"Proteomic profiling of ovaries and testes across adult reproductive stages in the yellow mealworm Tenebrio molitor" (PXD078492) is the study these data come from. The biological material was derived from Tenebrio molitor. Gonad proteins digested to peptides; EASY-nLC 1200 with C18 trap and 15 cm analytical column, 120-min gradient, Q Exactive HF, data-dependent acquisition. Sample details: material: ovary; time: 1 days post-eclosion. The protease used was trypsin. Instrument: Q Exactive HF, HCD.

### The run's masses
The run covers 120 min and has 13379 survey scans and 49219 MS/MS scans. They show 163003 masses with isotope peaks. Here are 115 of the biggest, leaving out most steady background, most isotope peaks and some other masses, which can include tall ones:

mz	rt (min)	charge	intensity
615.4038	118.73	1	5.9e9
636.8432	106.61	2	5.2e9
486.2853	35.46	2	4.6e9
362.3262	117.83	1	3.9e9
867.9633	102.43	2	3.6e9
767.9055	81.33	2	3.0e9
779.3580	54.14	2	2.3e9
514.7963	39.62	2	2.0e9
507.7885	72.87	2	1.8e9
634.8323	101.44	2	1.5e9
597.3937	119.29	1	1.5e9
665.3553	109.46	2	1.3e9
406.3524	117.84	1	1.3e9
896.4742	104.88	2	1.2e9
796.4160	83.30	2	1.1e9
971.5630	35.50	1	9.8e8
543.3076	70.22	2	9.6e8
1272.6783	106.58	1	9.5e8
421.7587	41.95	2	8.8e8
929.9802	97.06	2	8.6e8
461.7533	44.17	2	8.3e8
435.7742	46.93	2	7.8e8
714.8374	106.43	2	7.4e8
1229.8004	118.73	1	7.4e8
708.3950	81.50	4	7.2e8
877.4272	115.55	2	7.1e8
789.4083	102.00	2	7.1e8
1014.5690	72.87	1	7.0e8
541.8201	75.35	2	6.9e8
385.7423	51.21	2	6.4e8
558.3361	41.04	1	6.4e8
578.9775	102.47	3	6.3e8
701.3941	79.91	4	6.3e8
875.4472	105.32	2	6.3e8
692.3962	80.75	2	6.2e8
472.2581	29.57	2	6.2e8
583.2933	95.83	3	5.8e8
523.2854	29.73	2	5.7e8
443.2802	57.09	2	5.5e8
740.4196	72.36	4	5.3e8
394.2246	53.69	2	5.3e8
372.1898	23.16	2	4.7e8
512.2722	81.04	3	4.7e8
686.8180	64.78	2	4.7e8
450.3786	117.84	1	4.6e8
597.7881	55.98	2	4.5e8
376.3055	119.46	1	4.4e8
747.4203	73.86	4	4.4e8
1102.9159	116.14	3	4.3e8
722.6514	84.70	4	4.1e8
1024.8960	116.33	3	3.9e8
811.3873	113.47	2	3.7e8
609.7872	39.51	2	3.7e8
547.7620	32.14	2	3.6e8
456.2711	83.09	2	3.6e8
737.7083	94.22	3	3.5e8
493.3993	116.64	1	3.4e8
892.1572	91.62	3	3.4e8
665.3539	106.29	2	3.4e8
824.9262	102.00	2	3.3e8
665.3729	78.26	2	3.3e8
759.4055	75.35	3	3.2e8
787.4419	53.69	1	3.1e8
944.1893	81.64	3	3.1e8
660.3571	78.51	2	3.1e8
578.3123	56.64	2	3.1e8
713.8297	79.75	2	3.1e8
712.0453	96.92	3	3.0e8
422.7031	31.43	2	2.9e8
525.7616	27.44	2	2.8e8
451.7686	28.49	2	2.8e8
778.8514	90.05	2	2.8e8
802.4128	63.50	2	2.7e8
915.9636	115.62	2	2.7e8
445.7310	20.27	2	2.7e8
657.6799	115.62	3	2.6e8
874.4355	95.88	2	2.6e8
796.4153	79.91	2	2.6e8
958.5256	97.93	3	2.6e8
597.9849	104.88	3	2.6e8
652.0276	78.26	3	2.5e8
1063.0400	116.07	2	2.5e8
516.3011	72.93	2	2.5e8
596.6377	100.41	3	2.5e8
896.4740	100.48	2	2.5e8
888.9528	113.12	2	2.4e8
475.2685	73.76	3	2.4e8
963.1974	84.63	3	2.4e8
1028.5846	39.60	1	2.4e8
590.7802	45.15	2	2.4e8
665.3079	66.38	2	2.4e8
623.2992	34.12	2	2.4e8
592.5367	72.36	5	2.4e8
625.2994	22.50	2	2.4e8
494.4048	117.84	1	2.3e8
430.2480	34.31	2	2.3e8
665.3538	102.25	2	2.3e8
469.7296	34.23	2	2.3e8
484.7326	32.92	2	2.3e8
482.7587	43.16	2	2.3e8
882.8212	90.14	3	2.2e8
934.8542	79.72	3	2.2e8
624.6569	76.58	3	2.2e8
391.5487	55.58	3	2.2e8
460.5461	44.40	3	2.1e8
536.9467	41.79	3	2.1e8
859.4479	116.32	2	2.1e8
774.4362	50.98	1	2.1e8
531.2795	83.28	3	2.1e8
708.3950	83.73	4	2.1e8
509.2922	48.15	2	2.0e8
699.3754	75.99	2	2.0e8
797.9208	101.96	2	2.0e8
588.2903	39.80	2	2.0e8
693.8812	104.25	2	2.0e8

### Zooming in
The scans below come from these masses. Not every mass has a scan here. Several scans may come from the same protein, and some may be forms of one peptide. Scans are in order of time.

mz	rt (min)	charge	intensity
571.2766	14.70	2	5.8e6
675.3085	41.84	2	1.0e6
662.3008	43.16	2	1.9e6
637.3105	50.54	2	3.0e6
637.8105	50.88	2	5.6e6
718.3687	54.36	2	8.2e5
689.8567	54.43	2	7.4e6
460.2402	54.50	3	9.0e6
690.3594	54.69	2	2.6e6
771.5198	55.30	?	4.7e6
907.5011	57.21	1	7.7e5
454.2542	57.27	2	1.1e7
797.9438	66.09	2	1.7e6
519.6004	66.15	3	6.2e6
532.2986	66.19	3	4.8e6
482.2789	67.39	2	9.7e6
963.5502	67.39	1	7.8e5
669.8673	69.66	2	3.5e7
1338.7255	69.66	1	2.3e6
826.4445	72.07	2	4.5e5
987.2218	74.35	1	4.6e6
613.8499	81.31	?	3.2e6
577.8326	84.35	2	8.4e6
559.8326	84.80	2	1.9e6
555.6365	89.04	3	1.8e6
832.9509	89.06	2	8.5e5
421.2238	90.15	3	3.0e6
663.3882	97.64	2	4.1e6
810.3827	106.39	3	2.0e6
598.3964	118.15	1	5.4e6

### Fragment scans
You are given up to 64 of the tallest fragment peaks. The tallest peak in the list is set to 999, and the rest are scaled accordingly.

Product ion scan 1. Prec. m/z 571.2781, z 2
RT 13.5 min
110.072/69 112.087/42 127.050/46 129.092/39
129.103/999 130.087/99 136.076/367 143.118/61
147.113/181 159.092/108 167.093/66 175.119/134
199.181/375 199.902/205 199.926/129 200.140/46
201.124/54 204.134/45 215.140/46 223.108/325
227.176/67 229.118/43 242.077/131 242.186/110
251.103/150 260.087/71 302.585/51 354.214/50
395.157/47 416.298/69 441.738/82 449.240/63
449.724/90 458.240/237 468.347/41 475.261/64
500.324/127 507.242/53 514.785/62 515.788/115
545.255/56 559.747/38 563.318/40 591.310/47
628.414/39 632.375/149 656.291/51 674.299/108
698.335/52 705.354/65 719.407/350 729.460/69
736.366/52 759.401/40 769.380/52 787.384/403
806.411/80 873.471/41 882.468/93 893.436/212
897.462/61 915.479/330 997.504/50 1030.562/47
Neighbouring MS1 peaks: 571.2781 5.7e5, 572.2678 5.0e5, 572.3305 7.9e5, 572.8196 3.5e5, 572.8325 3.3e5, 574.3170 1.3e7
Fragment annotation:
- y(1) +K, 147.11
- y(3) +IR, 416.30
- y(5) +SE, 632.38
- y(6) +S, 719.41
- y(7) +Y, 882.47
- y(7) 2+, 441.74
- y(8) +D, 997.50
- b(3) +GSD, 260.09
- y(1)-H2O, 129.10
- y(1)-NH3, 130.09
- b(2)-H2O, 127.05
- b(3)-H2O, 242.08
- Imm-R-NH3, 112.09
- Imm-Y, 136.08
Peptide matches: {"GSDYSSEIRK": "99%"}
Protein: Enoyl reductase (ER) domain-containing protein (GEV33_014167, A0A8J6H7D6)

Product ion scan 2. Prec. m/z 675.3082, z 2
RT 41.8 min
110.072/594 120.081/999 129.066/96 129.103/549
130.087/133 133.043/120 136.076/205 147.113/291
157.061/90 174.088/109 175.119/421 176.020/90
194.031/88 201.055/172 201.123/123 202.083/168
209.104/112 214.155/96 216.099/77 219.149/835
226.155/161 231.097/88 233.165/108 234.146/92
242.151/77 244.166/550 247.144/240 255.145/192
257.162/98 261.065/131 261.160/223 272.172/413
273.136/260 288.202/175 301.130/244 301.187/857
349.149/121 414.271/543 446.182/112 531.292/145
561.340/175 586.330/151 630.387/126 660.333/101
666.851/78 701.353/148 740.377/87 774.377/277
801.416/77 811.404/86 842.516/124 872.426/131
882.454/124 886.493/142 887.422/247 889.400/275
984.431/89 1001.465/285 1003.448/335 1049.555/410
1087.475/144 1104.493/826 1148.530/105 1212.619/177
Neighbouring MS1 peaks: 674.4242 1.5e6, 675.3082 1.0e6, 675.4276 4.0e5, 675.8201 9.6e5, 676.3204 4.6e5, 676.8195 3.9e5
Fragment annotation:
- y(1) +R, 175.12
- y(2) +P, 272.17
- y(5) +NSI, 586.33
- y(6) +D, 701.35
- y(8) +GE, 887.42
- y(9) +N, 1001.47
- y(10) +F, 1148.53
- b(2) +NS, 202.08
- b(3) +F, 349.15
- y(2)-NH3, 255.15
- y(9)-NH3, 984.43
- a(2), 174.09
- Imm-F, 120.08
Peptide matches: {"NSFNGEDNSIPR": "99%"}
Protein: Tudor domain-containing protein (GEV33_000699, A0A8J6HX03)

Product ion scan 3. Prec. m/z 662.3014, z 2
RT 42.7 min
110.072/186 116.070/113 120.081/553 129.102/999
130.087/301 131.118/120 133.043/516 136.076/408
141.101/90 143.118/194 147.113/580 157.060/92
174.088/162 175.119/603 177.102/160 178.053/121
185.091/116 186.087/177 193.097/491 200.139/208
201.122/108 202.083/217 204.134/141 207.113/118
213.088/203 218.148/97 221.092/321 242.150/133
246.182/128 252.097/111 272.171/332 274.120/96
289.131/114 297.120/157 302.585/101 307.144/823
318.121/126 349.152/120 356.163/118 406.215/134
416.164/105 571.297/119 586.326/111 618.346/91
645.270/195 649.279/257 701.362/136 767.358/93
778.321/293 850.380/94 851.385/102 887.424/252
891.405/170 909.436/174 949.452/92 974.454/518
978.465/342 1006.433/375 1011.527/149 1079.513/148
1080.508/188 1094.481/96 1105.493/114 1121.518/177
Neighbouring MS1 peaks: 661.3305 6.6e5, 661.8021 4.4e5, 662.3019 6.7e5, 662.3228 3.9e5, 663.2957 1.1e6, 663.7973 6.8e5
Fragment annotation:
- y(1) +R, 175.12
- y(2) +P, 272.17
- y(5) +NSI, 586.33
- y(6) +D, 701.36
- y(8) +GE, 887.42
- y(9) +S, 974.45
- y(10) +F, 1121.52
- b(2) +NS, 202.08
- b(3) +F, 349.15
- a(2), 174.09
- Imm-F, 120.08
Peptide matches: {"NSFSGEDNSIPR isolated at M+1": "99%"}
Protein: a variant or close relative of Tudor domain-containing protein (GEV33_000699, A0A8J6HX03)

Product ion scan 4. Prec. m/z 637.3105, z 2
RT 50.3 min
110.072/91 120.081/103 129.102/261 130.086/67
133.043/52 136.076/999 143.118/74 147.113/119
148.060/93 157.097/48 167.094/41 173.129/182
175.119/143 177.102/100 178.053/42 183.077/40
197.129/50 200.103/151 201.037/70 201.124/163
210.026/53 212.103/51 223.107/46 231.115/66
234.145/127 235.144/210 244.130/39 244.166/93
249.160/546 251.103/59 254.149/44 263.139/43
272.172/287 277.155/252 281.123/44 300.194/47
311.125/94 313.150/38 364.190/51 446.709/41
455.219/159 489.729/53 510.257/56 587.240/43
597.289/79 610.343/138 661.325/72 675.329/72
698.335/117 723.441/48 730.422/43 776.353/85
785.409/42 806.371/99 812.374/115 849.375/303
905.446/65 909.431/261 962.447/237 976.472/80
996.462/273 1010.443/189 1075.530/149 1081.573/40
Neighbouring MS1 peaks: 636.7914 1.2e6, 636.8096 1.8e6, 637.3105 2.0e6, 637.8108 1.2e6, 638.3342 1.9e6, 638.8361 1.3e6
Fragment annotation:
- y(1) +K, 147.11
- y(2) +S, 234.15
- y(4) +FE, 510.26
- y(5) +S, 597.29
- y(6) +T, 698.34
- y(7) +N, 812.37
- y(8) +P, 909.43
- y(8) 2+, 455.22
- y(9) +S, 996.46
- b(2) +LY, 277.16
- b(3) +S, 364.19
- y(1)-H2O, 129.10
- y(1)-NH3, 130.09
- y(8)-NH3 2+, 446.71
- y(9)-H2O 2+, 489.73
- a(2), 249.16
- PN internal, 212.10
- YS-CO internal, 223.11
- YS internal, 251.10
- PNT internal, 313.15
- Imm-F, 120.08
- Imm-Y, 136.08
Peptide matches: {"LYSPNTSFESK isolated at M+1": "99%"}
Protein: Tudor domain-containing protein (GEV33_000699, A0A8J6HX03)

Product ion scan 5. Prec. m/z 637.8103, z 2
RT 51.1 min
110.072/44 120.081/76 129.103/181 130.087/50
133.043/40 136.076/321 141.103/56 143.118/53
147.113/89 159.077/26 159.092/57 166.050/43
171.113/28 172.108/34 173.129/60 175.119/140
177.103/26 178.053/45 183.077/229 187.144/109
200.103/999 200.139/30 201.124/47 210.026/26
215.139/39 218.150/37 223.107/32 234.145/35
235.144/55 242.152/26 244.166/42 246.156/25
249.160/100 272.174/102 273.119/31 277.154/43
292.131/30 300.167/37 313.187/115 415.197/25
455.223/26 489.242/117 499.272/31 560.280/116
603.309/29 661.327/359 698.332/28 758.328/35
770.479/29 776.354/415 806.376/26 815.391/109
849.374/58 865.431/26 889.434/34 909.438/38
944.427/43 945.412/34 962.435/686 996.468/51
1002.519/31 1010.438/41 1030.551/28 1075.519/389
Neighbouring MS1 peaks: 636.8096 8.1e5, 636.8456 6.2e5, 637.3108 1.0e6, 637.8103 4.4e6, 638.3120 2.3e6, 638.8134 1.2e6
Fragment annotation:
- y(1) +K, 147.11
- y(2) +S, 234.15
- y(6), 698.33
- y(8) +PN, 909.44
- y(8) 2+, 455.22
- y(9) +S, 996.47
- b(2) +LY, 277.15
- y(1)-H2O, 129.10
- y(1)-NH3, 130.09
- a(2), 249.16
- Imm-F, 120.08
- Imm-Y, 136.08
Peptide matches: {"LYSPNTSFESK isolated at M+2": "45%"}
Protein: Tudor domain-containing protein (GEV33_000699, A0A8J6HX03), if the peptide is right

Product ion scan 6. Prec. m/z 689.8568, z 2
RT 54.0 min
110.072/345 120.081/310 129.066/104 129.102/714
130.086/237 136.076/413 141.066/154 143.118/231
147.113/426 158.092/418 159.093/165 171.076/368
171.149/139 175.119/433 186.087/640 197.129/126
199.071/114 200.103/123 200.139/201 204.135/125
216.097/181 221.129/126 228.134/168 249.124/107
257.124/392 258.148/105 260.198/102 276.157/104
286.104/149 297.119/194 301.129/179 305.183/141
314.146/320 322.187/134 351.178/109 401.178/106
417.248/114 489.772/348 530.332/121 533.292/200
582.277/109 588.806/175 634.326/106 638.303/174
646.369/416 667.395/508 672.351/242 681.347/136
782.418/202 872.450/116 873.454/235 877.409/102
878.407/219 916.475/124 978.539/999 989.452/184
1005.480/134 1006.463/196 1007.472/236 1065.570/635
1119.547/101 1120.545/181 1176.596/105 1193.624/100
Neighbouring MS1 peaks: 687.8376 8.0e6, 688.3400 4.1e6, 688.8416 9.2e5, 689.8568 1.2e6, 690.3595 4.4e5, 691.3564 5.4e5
Fragment annotation:
- y(1) +R, 175.12
- y(3) +LE, 417.25
- y(4) +L, 530.33
- y(5) +H, 667.40
- y(6) +D, 782.42
- y(8) +PV, 978.54
- y(8) 2+, 489.77
- y(9) +S, 1065.57
- y(9) 2+, 533.29
- y(10) +Q, 1193.62
- b(2) +NA, 186.09
- b(3) +Q, 314.15
- b(4) +S, 401.18
- y(10)-NH3, 1176.60
- y(10)-NH3 2+, 588.81
- b(3)-NH3, 297.12
- a(2), 158.09
- precursor-NH3 2+, 681.35
- PV internal, 197.13
- AQ internal, 200.10
- QS internal, 216.10
- Imm-H, 110.07
Peptide matches: {"NAQSPVDHLLER": "99%"}
Protein: Enoyl reductase (ER) domain-containing protein (GEV33_014167, A0A8J6H7D6)

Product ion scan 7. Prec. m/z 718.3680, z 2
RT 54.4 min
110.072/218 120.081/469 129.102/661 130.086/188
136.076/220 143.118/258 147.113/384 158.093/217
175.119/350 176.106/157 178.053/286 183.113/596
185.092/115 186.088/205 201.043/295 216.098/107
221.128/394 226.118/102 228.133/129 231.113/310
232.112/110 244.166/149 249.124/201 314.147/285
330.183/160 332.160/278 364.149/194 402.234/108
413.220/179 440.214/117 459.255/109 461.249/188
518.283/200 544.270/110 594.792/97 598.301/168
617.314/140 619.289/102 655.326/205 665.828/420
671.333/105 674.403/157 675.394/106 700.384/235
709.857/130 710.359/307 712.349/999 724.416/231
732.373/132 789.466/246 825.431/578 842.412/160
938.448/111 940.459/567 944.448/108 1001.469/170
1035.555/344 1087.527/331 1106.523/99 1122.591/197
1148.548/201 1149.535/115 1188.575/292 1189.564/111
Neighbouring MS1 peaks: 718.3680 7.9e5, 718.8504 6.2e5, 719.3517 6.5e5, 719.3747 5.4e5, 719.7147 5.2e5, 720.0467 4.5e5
Fragment annotation:
- y(1) +R, 175.12
- y(5), 724.42
- y(8) +PVD, 1035.56
- y(8) 2+, 518.28
- y(9) +S, 1122.59
- b(2) +NA, 186.09
- b(3) +Q, 314.15
- y(10)-NH3 2+, 617.31
- a(2), 158.09
- precursor-NH3 2+, 709.86
- Imm-H, 110.07
Peptide matches: {"NAQSPVDH(+57.02)LLER": "25%", "NAQSPVDHLLE(+57.02)R": "15%"}
Localization is not certain.
Protein: Enoyl reductase (ER) domain-containing protein (GEV33_014167, A0A8J6H7D6), if the peptide is right

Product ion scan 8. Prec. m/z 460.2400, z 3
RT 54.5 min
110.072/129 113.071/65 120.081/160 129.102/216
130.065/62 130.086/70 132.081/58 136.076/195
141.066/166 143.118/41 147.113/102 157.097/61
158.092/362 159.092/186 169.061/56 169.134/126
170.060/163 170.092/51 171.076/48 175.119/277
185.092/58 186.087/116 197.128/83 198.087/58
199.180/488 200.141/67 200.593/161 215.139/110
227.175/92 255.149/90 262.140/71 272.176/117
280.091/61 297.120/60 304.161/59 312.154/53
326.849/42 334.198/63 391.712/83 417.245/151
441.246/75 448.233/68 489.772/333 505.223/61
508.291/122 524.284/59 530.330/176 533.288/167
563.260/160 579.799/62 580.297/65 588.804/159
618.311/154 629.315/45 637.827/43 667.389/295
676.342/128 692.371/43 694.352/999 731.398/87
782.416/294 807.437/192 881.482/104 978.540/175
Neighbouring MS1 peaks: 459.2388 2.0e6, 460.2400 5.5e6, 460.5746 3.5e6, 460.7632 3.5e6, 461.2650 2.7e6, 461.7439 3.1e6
The same neutral mass as scan 6, in a different charge state and at about the same time. The peaks in common include that scan's y(1), y(3), y(4), y(5), y(6), y(8), y(8) 2+ and y(9) 2+.
Fragment annotation:
- y(1) +R, 175.12
- y(2) +E, 304.16
- y(3) +L, 417.25
- y(4) +L, 530.33
- y(5) +H, 667.39
- y(5) 2+, 334.20
- y(6) +D, 782.42
- y(6) 2+, 391.71
- y(7) +V, 881.48
- y(7) 2+, 441.25
- y(8) +P, 978.54
- y(8) 2+, 489.77
- y(9) 2+ +S, 533.29
- b(2) +NA, 186.09
- y(9)-H2O 2+, 524.28
- y(10)-NH3 2+, 588.80
- b(2)-NH3, 169.06
- b(3)-NH3, 297.12
- a(2), 158.09
- PVD internal, 312.15
- Imm-H, 110.07
Peptide matches: {"NAQSPVDHLLER": "99%"}
Protein: Enoyl reductase (ER) domain-containing protein (GEV33_014167, A0A8J6H7D6)

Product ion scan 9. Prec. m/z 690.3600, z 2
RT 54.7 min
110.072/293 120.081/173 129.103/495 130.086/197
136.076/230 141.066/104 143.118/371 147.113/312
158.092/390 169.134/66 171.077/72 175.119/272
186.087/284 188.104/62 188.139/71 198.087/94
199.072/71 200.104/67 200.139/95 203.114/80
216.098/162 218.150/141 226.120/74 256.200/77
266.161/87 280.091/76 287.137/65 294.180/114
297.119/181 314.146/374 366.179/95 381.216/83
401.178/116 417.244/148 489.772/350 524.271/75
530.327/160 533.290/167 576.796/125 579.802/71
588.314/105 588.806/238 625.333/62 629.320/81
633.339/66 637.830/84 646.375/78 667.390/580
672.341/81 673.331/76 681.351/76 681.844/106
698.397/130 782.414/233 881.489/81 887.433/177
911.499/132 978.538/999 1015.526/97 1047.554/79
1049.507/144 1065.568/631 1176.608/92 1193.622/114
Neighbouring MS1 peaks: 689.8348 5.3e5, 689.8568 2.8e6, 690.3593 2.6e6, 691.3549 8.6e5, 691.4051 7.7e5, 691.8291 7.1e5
Fragment annotation:
- y(1) +R, 175.12
- y(3) +LE, 417.24
- y(4) +L, 530.33
- y(5) +H, 667.39
- y(6) +D, 782.41
- y(7) +V, 881.49
- y(8) +P, 978.54
- y(8) 2+, 489.77
- y(9) +S, 1065.57
- y(9) 2+, 533.29
- y(10) +Q, 1193.62
- b(2) +NA, 186.09
- b(3) +Q, 314.15
- b(4) +S, 401.18
- y(2)-NH3, 287.14
- y(9)-H2O, 1047.55
- y(10)-NH3, 1176.61
- y(10)-H2O 2+, 588.31
- y(10)-NH3 2+, 588.81
- b(3)-NH3, 297.12
- a(2), 158.09
- QS-CO internal, 188.10
- QS-H2O internal, 198.09
- AQ internal, 200.10
- QS internal, 216.10
- DHL internal, 366.18
- Imm-H, 110.07
Peptide matches: {"NAQSPVDHLLER isolated at M+1": "99%"}
Protein: Enoyl reductase (ER) domain-containing protein (GEV33_014167, A0A8J6H7D6)

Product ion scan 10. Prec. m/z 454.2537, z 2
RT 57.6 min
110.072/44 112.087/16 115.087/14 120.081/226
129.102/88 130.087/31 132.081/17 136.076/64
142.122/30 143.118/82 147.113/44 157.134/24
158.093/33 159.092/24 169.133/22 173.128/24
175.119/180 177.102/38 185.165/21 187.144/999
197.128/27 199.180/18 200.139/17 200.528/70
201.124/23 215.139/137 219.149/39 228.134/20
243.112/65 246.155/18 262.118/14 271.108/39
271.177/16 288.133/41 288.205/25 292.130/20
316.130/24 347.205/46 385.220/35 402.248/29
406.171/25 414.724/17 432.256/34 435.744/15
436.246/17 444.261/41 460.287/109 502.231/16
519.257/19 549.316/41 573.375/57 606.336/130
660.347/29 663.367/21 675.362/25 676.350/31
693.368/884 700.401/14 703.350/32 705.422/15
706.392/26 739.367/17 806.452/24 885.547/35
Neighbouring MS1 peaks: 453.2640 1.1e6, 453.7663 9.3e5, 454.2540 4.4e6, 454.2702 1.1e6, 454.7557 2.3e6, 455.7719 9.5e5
Fragment annotation:
- y(1) +R, 175.12
- y(2) +L, 288.21
- y(3) +N, 402.25
- y(4) +F, 549.32
- y(5) +G, 606.34
- y(6) +S, 693.37
- y(7) +L, 806.45
- b(2) +TL, 215.14
- y(1)-NH3, 158.09
- y(2)-NH3, 271.18
- y(3)-NH3, 385.22
- y(6)-H2O, 675.36
- b(2)-H2O, 197.13
- a(2), 187.14
- LS-CO internal, 173.13
- NL-CO internal, 200.14
- LS internal, 201.12
- NL internal, 228.13
- FN internal, 262.12
- SGF internal, 292.13
- SGFN internal, 406.17
- Imm-R-NH3, 112.09
- Imm-F, 120.08
Peptide matches: {"TLSGFNLR": "99%"}
Protein: Enoyl reductase (ER) domain-containing protein (GEV33_014167, A0A8J6H7D6)

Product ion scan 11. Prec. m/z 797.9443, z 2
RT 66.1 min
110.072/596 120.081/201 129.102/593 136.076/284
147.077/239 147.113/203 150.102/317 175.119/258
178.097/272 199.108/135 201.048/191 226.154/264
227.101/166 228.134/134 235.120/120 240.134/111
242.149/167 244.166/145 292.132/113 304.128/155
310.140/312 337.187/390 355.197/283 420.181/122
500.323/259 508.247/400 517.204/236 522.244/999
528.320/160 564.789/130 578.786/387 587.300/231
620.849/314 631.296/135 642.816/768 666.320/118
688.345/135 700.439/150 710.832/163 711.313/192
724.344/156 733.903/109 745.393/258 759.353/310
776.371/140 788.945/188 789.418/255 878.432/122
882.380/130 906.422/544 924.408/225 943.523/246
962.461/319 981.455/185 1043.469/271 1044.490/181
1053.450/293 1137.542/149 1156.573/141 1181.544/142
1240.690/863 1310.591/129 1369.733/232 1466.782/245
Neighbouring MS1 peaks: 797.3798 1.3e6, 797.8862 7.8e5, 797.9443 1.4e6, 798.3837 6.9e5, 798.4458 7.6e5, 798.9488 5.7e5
Fragment annotation:
- y(1) +R, 175.12
- y(6), 700.44
- y(8) +NE, 943.52
- y(11) +PTV, 1240.69
- y(11) 2+, 620.85
- y(12) +E, 1369.73
- y(13) +P, 1466.78
- y(13) 2+, 733.90
- b(2) +KP, 226.15
- b(3) +E, 355.20
- b(3)-H2O, 337.19
- b(8)-NH3, 878.43
- precursor-H2O 2+, 788.95
Peptide matches: {"KPEPTVNEGELLIR": "90%"}
Protein: Enoyl reductase (ER) domain-containing protein (GEV33_014167, A0A8J6H7D6)

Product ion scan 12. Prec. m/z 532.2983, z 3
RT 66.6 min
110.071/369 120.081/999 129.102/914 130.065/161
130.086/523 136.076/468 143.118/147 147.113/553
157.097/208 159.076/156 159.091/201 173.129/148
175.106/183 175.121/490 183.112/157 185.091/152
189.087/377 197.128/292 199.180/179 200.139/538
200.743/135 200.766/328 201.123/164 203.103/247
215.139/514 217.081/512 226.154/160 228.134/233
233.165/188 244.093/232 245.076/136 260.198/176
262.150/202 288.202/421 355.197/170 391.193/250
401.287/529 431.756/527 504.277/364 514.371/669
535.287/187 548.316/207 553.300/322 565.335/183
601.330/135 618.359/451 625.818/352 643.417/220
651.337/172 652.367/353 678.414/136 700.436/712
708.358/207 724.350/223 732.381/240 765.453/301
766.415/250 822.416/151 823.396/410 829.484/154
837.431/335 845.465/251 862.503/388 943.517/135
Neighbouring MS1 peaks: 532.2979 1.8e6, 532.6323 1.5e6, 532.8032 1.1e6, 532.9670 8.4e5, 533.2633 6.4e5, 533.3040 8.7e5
The same neutral mass as scan 11, at another charge. The peaks in common include that scan's b(2), b(3), y(1), y(6) and y(8).
Fragment annotation:
- y(1) +R, 175.12
- y(2) +I, 288.20
- y(3) +L, 401.29
- y(4) +L, 514.37
- y(5) +E, 643.42
- y(6) +G, 700.44
- y(7) +E, 829.48
- y(8) +N, 943.52
- b(2) +KP, 226.15
- b(3) +E, 355.20
- b(5) +PT, 553.30
- b(6) +V, 652.37
- b(7) +N, 766.42
- b(5)-H2O, 535.29
Peptide matches: {"KPEPTVNEGELLIR": "99%"}
Protein: Enoyl reductase (ER) domain-containing protein (GEV33_014167, A0A8J6H7D6)

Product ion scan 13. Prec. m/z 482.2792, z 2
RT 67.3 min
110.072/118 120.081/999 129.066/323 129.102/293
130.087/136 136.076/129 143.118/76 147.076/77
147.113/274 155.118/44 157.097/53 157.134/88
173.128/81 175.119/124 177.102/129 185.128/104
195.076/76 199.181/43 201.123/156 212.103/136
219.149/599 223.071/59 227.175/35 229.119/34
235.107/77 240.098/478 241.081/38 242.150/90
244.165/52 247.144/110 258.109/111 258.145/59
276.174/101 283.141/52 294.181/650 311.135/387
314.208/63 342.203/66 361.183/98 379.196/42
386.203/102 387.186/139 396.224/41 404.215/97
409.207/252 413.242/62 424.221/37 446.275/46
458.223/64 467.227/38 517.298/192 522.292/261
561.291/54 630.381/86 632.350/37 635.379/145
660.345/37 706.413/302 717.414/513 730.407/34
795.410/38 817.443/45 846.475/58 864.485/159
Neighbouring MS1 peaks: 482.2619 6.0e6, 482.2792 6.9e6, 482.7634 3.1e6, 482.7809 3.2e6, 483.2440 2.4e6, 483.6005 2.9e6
Fragment annotation:
- y(1) +K, 147.11
- y(3) +QE, 404.22
- y(4) +L, 517.30
- y(5) +L, 630.38
- y(6) +S, 717.41
- y(7) +F, 864.49
- b(2) +VF, 247.14
- b(7), 817.44
- y(1)-H2O, 129.10
- y(1)-NH3, 130.09
- y(2)-H2O, 258.15
- y(3)-H2O, 386.20
- y(3)-NH3, 387.19
- y(7)-H2O, 846.48
- a(2), 219.15
- SLL internal, 314.21
- Imm-F, 120.08
Peptide matches: {"VFSLLQEK": "99%"}
Protein: Enoyl reductase (ER) domain-containing protein (GEV33_014167, A0A8J6H7D6)

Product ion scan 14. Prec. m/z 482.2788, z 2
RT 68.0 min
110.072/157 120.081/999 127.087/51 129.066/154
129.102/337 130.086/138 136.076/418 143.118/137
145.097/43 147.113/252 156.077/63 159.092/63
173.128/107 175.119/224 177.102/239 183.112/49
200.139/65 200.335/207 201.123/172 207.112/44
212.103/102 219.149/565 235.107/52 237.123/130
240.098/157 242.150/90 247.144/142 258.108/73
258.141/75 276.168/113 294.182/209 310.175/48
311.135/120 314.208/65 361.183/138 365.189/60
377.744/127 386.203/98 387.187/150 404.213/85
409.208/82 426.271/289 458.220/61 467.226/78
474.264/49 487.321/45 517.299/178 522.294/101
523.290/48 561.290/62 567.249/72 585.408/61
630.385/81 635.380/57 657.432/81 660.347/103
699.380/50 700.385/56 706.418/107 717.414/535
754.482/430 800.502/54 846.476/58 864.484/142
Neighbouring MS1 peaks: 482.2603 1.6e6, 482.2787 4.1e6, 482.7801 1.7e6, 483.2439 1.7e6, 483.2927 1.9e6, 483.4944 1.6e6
Same precursor as scan 13. Recurring here: scan 13's b(2), y(1), y(3), y(4), y(5), y(6) and y(7).
Fragment annotation:
- y(1) +K, 147.11
- y(3) +QE, 404.21
- y(4) +L, 517.30
- y(5) +L, 630.39
- y(6) +S, 717.41
- y(7) +F, 864.48
- b(2) +VF, 247.14
- y(1)-H2O, 129.10
- y(1)-NH3, 130.09
- y(3)-H2O, 386.20
- y(3)-NH3, 387.19
- y(6)-NH3, 700.39
- y(7)-H2O, 846.48
- a(2), 219.15
- SLL internal, 314.21
- Imm-F, 120.08
Peptide matches: {"VFSLLQEK": "99%"}
Protein: Enoyl reductase (ER) domain-containing protein (GEV33_014167, A0A8J6H7D6)

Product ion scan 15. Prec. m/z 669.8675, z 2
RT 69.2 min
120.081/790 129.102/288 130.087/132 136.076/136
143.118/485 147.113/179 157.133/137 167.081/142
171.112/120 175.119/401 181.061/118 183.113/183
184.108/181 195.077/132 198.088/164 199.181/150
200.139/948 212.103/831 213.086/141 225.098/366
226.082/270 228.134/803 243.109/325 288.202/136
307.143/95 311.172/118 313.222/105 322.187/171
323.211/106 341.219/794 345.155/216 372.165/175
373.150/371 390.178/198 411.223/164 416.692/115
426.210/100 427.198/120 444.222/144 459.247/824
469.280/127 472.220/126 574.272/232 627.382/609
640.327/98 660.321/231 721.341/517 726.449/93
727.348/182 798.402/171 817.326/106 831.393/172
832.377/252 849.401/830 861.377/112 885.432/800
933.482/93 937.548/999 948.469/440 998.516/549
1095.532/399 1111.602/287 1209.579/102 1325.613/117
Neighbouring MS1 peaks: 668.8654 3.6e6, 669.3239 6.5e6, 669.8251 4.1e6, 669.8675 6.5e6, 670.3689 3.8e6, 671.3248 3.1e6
Fragment annotation:
- y(1) +R, 175.12
- y(2) +L, 288.20
- y(5) +PLE, 627.38
- y(6) +V, 726.45
- y(8) +PN, 937.55
- y(8) 2+, 469.28
Peptide matches: {"TSPNPNVPLELR isolated at M+2": "85%"}
Protein: Tudor domain-containing protein (GEV33_000699, A0A8J6HX03)

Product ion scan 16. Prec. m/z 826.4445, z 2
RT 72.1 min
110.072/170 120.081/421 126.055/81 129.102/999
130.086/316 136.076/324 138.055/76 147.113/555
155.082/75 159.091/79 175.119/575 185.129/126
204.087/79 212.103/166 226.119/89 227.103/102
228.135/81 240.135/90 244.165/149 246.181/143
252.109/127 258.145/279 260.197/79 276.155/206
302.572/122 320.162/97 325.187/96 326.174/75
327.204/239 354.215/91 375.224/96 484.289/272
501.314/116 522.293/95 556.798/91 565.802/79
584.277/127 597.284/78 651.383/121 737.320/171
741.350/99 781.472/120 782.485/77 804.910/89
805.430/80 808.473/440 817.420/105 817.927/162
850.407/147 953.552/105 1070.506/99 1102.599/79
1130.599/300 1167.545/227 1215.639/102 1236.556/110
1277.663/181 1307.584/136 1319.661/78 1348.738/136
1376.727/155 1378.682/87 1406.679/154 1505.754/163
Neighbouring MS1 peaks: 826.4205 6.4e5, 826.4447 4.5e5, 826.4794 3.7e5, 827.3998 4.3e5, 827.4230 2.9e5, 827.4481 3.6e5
Fragment annotation:
- y(1) +K, 147.11
- y(2) +E, 276.16
- y(3) +V, 375.22
- y(4) +F, 522.29
- b(10), 1130.60
- b(10) 2+, 565.80
- b(11) +F, 1277.66
- b(12) +V, 1376.73
- y(1)-H2O, 129.10
- y(1)-NH3, 130.09
- y(2)-H2O, 258.15
- b(10)-H2O 2+, 556.80
- a(10), 1102.60
- a(12), 1348.74
- precursor-NH3 2+, 817.93
- Imm-F, 120.08
Peptide matches: {"RLLFQQGGTEFVEK": "90%"}
Protein: Enoyl reductase (ER) domain-containing protein (GEV33_014167, A0A8J6H7D6)

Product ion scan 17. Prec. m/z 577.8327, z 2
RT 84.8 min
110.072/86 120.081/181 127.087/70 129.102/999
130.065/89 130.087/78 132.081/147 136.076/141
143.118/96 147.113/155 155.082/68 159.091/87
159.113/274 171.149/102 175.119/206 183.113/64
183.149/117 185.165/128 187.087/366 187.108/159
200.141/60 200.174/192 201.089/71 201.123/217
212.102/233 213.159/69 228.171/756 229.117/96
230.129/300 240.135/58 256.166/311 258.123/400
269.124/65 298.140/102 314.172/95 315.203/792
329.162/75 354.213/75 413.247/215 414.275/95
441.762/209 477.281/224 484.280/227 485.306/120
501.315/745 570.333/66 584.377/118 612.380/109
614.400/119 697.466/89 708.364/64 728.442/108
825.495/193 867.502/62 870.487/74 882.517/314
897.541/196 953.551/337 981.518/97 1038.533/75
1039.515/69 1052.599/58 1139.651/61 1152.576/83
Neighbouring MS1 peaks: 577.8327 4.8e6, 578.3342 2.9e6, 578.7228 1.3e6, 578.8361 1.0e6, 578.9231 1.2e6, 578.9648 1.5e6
Fragment annotation:
- y(1) +K, 147.11
- y(3) +PA, 315.20
- y(4) +V, 414.28
- y(5) +A, 485.31
- y(6) +V, 584.38
- y(7) +L, 697.47
- y(9) +AE, 897.54
- b(2) +AW, 258.12
- b(3) +A, 329.16
- y(1)-H2O, 129.10
- y(1)-NH3, 130.09
- y(2)-H2O, 200.14
- y(2)-NH3, 201.12
- a(2), 230.13
- AEL internal, 314.17
- Imm-W, 159.09
Peptide matches: {"AWAELVAVPAK": "99%"}
Protein: Enoyl reductase (ER) domain-containing protein (GEV33_014167, A0A8J6H7D6)

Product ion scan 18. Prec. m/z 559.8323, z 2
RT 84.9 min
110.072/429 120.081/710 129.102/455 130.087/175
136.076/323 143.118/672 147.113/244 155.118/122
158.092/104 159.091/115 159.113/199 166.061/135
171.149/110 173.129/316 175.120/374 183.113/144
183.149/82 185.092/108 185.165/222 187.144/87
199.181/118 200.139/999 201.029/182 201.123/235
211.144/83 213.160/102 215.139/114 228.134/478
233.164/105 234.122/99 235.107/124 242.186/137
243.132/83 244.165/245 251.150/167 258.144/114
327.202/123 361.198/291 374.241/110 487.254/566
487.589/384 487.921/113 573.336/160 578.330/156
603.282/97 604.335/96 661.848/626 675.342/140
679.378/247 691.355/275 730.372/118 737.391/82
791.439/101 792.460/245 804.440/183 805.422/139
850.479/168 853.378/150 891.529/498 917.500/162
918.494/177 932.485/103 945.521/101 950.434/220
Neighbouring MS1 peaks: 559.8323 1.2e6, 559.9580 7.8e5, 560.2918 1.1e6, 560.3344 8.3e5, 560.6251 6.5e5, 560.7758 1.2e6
Fragment annotation:
- y(1) +K, 147.11
- y(4) +GGL, 374.24
- y(6) +GF, 578.33
- y(7) +T, 679.38
- y(8) +L, 792.46
- y(9) +V, 891.53
- b(2) +(+57.02)-AV, 228.13
- b(3) +V, 327.20
- y(1)-H2O, 129.10
- y(1)-NH3, 130.09
- y(2)-H2O, 242.19
- a(2), 200.14
- Imm-F, 120.08
Peptide matches: {"(+57.02)-AVVLTGFGGLK": "70%"}
Protein: Enoyl reductase (ER) domain-containing protein (GEV33_014167, A0A8J6H7D6), if the peptide is right

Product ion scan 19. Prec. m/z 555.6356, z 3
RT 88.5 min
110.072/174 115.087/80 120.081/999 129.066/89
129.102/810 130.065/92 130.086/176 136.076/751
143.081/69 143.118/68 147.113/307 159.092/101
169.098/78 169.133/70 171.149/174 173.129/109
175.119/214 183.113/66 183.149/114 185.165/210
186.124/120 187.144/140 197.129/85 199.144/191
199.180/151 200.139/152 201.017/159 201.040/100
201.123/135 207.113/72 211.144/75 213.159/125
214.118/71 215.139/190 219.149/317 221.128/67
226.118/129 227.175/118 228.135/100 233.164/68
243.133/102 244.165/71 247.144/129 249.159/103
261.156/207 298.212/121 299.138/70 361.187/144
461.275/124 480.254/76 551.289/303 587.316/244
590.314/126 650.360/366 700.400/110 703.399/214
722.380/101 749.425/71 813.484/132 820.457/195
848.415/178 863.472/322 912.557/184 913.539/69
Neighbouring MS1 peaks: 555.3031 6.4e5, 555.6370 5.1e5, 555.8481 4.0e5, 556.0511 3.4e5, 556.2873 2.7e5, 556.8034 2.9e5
Fragment annotation:
- y(1) +K, 147.11
- y(2) +N, 261.16
- y(4) +SI, 461.28
- y(5) +E, 590.31
- y(6) +L, 703.40
- b(2) +IT, 215.14
- b(7), 848.42
- y(1)-H2O, 129.10
- y(1)-NH3, 130.09
- b(2)-H2O, 197.13
- a(2), 187.14
- Imm-F, 120.08
Peptide matches: {"ITFKENDILESINK isolated at M+1": "99%"}
Protein: Tudor domain-containing protein (GEV33_000699, A0A8J6HX03)

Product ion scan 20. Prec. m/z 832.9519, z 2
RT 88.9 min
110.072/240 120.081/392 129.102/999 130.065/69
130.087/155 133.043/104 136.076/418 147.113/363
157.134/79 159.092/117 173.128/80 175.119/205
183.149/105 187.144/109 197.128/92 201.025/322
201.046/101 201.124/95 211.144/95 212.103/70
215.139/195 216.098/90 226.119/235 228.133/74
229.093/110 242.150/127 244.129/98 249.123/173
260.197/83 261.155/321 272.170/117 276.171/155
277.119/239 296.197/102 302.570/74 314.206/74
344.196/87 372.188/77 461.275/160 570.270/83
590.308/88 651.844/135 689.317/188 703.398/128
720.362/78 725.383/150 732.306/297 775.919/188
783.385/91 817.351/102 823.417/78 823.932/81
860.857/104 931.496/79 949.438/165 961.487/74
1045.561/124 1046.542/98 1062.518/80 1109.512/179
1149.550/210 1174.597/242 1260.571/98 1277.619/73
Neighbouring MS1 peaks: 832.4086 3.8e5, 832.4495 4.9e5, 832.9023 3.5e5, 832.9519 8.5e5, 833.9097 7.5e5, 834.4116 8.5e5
Fragment annotation:
- y(1) +K, 147.11
- y(2) +N, 261.16
- y(4) +SI, 461.28
- y(5) +E, 590.31
- y(6) +L, 703.40
- y(8) +DI, 931.50
- y(9) +N, 1045.56
- y(10) +E, 1174.60
- y(11) 2+ +K, 651.84
- y(12) 2+ +F, 725.38
- y(13) 2+ +T, 775.92
- b(2) +IT, 215.14
- b(8), 961.49
- y(1)-H2O, 129.10
- y(1)-NH3, 130.09
- y(2)-NH3, 244.13
- b(2)-H2O, 197.13
- b(3)-H2O, 344.20
- a(2), 187.14
- precursor-NH3 2+, 823.93
- KEN internal, 372.19
- Imm-F, 120.08
Peptide matches: {"ITFKENDILESINK isolated at M+1": "99%"}
Protein: Tudor domain-containing protein (GEV33_000699, A0A8J6HX03)

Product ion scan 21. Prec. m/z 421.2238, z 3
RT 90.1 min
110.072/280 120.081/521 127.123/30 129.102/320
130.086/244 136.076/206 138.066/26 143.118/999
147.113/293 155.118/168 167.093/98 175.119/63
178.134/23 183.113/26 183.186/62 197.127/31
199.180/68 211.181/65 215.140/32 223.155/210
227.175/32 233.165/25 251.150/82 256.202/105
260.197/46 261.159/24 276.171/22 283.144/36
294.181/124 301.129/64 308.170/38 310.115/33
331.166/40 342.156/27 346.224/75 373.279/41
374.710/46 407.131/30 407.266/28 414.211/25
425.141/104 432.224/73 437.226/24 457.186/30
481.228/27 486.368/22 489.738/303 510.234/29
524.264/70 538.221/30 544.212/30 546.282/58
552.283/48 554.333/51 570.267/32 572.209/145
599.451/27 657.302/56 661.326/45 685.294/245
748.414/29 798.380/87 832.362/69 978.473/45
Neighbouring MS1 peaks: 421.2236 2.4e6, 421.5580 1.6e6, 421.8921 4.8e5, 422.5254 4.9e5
Fragment annotation:
- y(1) +K, 147.11
- y(2) +I, 260.20
- y(3) +F, 407.27
- y(5) +FH(+57.02), 748.41
- y(5) 2+, 374.71
- y(6) 2+ +D, 432.22
- b(6), 661.33
- y(1)-NH3, 130.09
- a(2), 129.10
- DFH(+57.02) internal, 457.19
- Imm-H, 110.07
- Imm-F, 120.08
Peptide matches: {"VGLEDFH(+57.02)FIK": "75%"}
Protein: Protein kinase C (GEV33_003226, A0A8J6HIU9), if the peptide is right

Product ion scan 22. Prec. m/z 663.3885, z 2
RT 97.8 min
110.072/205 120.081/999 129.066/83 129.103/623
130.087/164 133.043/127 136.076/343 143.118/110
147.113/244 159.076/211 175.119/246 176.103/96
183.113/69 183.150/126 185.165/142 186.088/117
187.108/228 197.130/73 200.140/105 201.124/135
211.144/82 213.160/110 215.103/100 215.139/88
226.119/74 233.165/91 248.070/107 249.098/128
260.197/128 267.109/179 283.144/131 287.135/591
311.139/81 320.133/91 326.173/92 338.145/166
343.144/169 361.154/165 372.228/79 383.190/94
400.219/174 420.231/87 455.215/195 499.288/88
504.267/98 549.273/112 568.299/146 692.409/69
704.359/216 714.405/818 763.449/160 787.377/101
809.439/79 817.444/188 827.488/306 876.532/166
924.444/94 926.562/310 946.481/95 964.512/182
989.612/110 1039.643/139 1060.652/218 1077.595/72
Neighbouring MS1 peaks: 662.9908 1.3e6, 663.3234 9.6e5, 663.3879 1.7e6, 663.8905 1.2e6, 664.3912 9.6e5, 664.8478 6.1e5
Fragment annotation:
- y(1) +K, 147.11
- y(2) +L, 260.20
- y(4) +DE, 504.27
- y(6) +PI, 714.41
- y(7) +I, 827.49
- y(8) +V, 926.56
- y(9) +I, 1039.64
- b(2) +TG, 159.08
- b(3) +Q, 287.14
- b(4) +I, 400.22
- b(5) +V, 499.29
- y(1)-H2O, 129.10
- y(1)-NH3, 130.09
- b(4)-NH3, 383.19
- PID internal, 326.17
- PIDE internal, 455.22
- PIDEL internal, 568.30
Peptide matches: {"TGQIVIPIDELK": "99%"}
Protein: Tudor domain-containing protein (GEV33_000699, A0A8J6HX03)
Looks chimeric with: C(+57.02)SLFITAIEDR [z=2] - y(1) 175.12, b(2) 248.07, b(3) 361.15, y(6) 704.36, y(7) 817.44, y(8) 964.51, y(9) 1077.60

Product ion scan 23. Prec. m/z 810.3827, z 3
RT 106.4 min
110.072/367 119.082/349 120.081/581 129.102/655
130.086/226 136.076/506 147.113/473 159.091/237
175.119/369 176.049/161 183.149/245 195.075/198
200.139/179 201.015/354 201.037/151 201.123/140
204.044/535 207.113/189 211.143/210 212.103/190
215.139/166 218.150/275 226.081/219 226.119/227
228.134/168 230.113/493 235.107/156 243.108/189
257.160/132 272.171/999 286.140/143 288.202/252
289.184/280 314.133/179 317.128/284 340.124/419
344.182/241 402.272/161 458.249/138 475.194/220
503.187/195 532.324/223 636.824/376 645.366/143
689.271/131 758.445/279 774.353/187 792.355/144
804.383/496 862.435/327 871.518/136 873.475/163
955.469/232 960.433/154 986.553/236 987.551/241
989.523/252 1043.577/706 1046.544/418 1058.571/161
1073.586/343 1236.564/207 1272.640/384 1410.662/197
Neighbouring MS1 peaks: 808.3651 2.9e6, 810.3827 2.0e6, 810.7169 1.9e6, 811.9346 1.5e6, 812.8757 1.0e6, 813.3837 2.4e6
Fragment annotation:
- y(1) +K, 147.11
- y(2) +A, 218.15
- y(3) +A, 289.18
- y(4) +I, 402.27
- y(10), 1058.57
- y(16) 2+, 862.44
- y(17) 2+ +W, 955.47
- b(2) +QN, 243.11
- y(1)-H2O, 129.10
- y(1)-NH3, 130.09
- y(2)-H2O, 200.14
- y(2)-NH3, 201.12
- b(2)-NH3, 226.08
- b(3)-NH3, 340.12
- b(4)-NH3, 503.19
- b(5)-NH3, 689.27
- precursor-H2O 3+, 804.38
- Imm-H, 110.07
- Imm-Y, 136.08
- Imm-W, 159.09
Peptide matches: {"QNNYWVQDADHADDLLEIAAK": "90%"}
Protein: a variant or close relative of Tudor domain-containing protein (GEV33_000699, A0A8J6HX03)

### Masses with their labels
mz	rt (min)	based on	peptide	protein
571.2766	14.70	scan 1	GSDYSSEIRK	Enoyl reductase (ER) domain-containing protein (A0A8J6H7D6)
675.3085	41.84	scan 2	NSFNGEDNSIPR	Tudor domain-containing protein (A0A8J6HX03)
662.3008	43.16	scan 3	NSFSGEDNSIPR isolated at M+1	a variant or close relative of Tudor domain-containing protein (A0A8J6HX03)
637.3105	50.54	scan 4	LYSPNTSFESK isolated at M+1	Tudor domain-containing protein (A0A8J6HX03)
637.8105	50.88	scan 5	LYSPNTSFESK isolated at M+2 (only a guess)	Tudor domain-containing protein (A0A8J6HX03), if the peptide is right
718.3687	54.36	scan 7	NAQSPVDH(+57.02)LLER (only a guess)	Enoyl reductase (ER) domain-containing protein (A0A8J6H7D6), if the peptide is right
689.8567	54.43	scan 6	NAQSPVDHLLER	Enoyl reductase (ER) domain-containing protein (A0A8J6H7D6)
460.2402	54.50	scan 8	NAQSPVDHLLER	Enoyl reductase (ER) domain-containing protein (A0A8J6H7D6)
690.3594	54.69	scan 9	NAQSPVDHLLER isolated at M+1	Enoyl reductase (ER) domain-containing protein (A0A8J6H7D6)
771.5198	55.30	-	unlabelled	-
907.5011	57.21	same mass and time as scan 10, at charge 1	TLSGFNLR	Enoyl reductase (ER) domain-containing protein (A0A8J6H7D6)
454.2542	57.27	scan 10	TLSGFNLR	Enoyl reductase (ER) domain-containing protein (A0A8J6H7D6)
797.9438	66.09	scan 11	KPEPTVNEGELLIR	Enoyl reductase (ER) domain-containing protein (A0A8J6H7D6)
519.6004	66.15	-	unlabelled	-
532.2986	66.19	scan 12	KPEPTVNEGELLIR	Enoyl reductase (ER) domain-containing protein (A0A8J6H7D6)
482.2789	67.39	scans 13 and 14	VFSLLQEK	Enoyl reductase (ER) domain-containing protein (A0A8J6H7D6)
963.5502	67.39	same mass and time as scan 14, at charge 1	VFSLLQEK	Enoyl reductase (ER) domain-containing protein (A0A8J6H7D6)
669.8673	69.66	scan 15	TSPNPNVPLELR isolated at M+2	Tudor domain-containing protein (A0A8J6HX03)
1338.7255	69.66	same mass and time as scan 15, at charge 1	TSPNPNVPLELR isolated at M+2	Tudor domain-containing protein (A0A8J6HX03)
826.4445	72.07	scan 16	RLLFQQGGTEFVEK	Enoyl reductase (ER) domain-containing protein (A0A8J6H7D6)
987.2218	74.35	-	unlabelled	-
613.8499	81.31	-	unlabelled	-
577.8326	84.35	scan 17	AWAELVAVPAK	Enoyl reductase (ER) domain-containing protein (A0A8J6H7D6)
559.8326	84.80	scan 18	(+57.02)-AVVLTGFGGLK (uncertain)	Enoyl reductase (ER) domain-containing protein (A0A8J6H7D6), if the peptide is right
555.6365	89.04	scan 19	ITFKENDILESINK isolated at M+1	Tudor domain-containing protein (A0A8J6HX03)
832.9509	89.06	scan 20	ITFKENDILESINK isolated at M+1	Tudor domain-containing protein (A0A8J6HX03)
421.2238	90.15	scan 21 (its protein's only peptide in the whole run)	VGLEDFH(+57.02)FIK (uncertain)	Protein kinase C (A0A8J6HIU9), if the peptide is right (rests on one peptide)
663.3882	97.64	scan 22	TGQIVIPIDELK	Tudor domain-containing protein (A0A8J6HX03)
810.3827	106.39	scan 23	QNNYWVQDADHADDLLEIAAK	a variant or close relative of Tudor domain-containing protein (A0A8J6HX03)
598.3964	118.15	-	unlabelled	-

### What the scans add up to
- Scans 1, 6, 8, 9, 10, 11, 12, 13, 14, 16 and 17: 7 peptides of Enoyl reductase (ER) domain-containing protein (GEV33_014167, A0A8J6H7D6). These scans cover residues 243-256, 316-326, 703-724, 795-816 and 821-828 of its 928 residues. Scans 7 and 18 may belong here too.
- Scans 2, 3, 4, 15, 19, 20, 22 and 23: 7 peptides of Tudor domain-containing protein (GEV33_000699, A0A8J6HX03) or of its close relatives. Scan 5 may belong here too.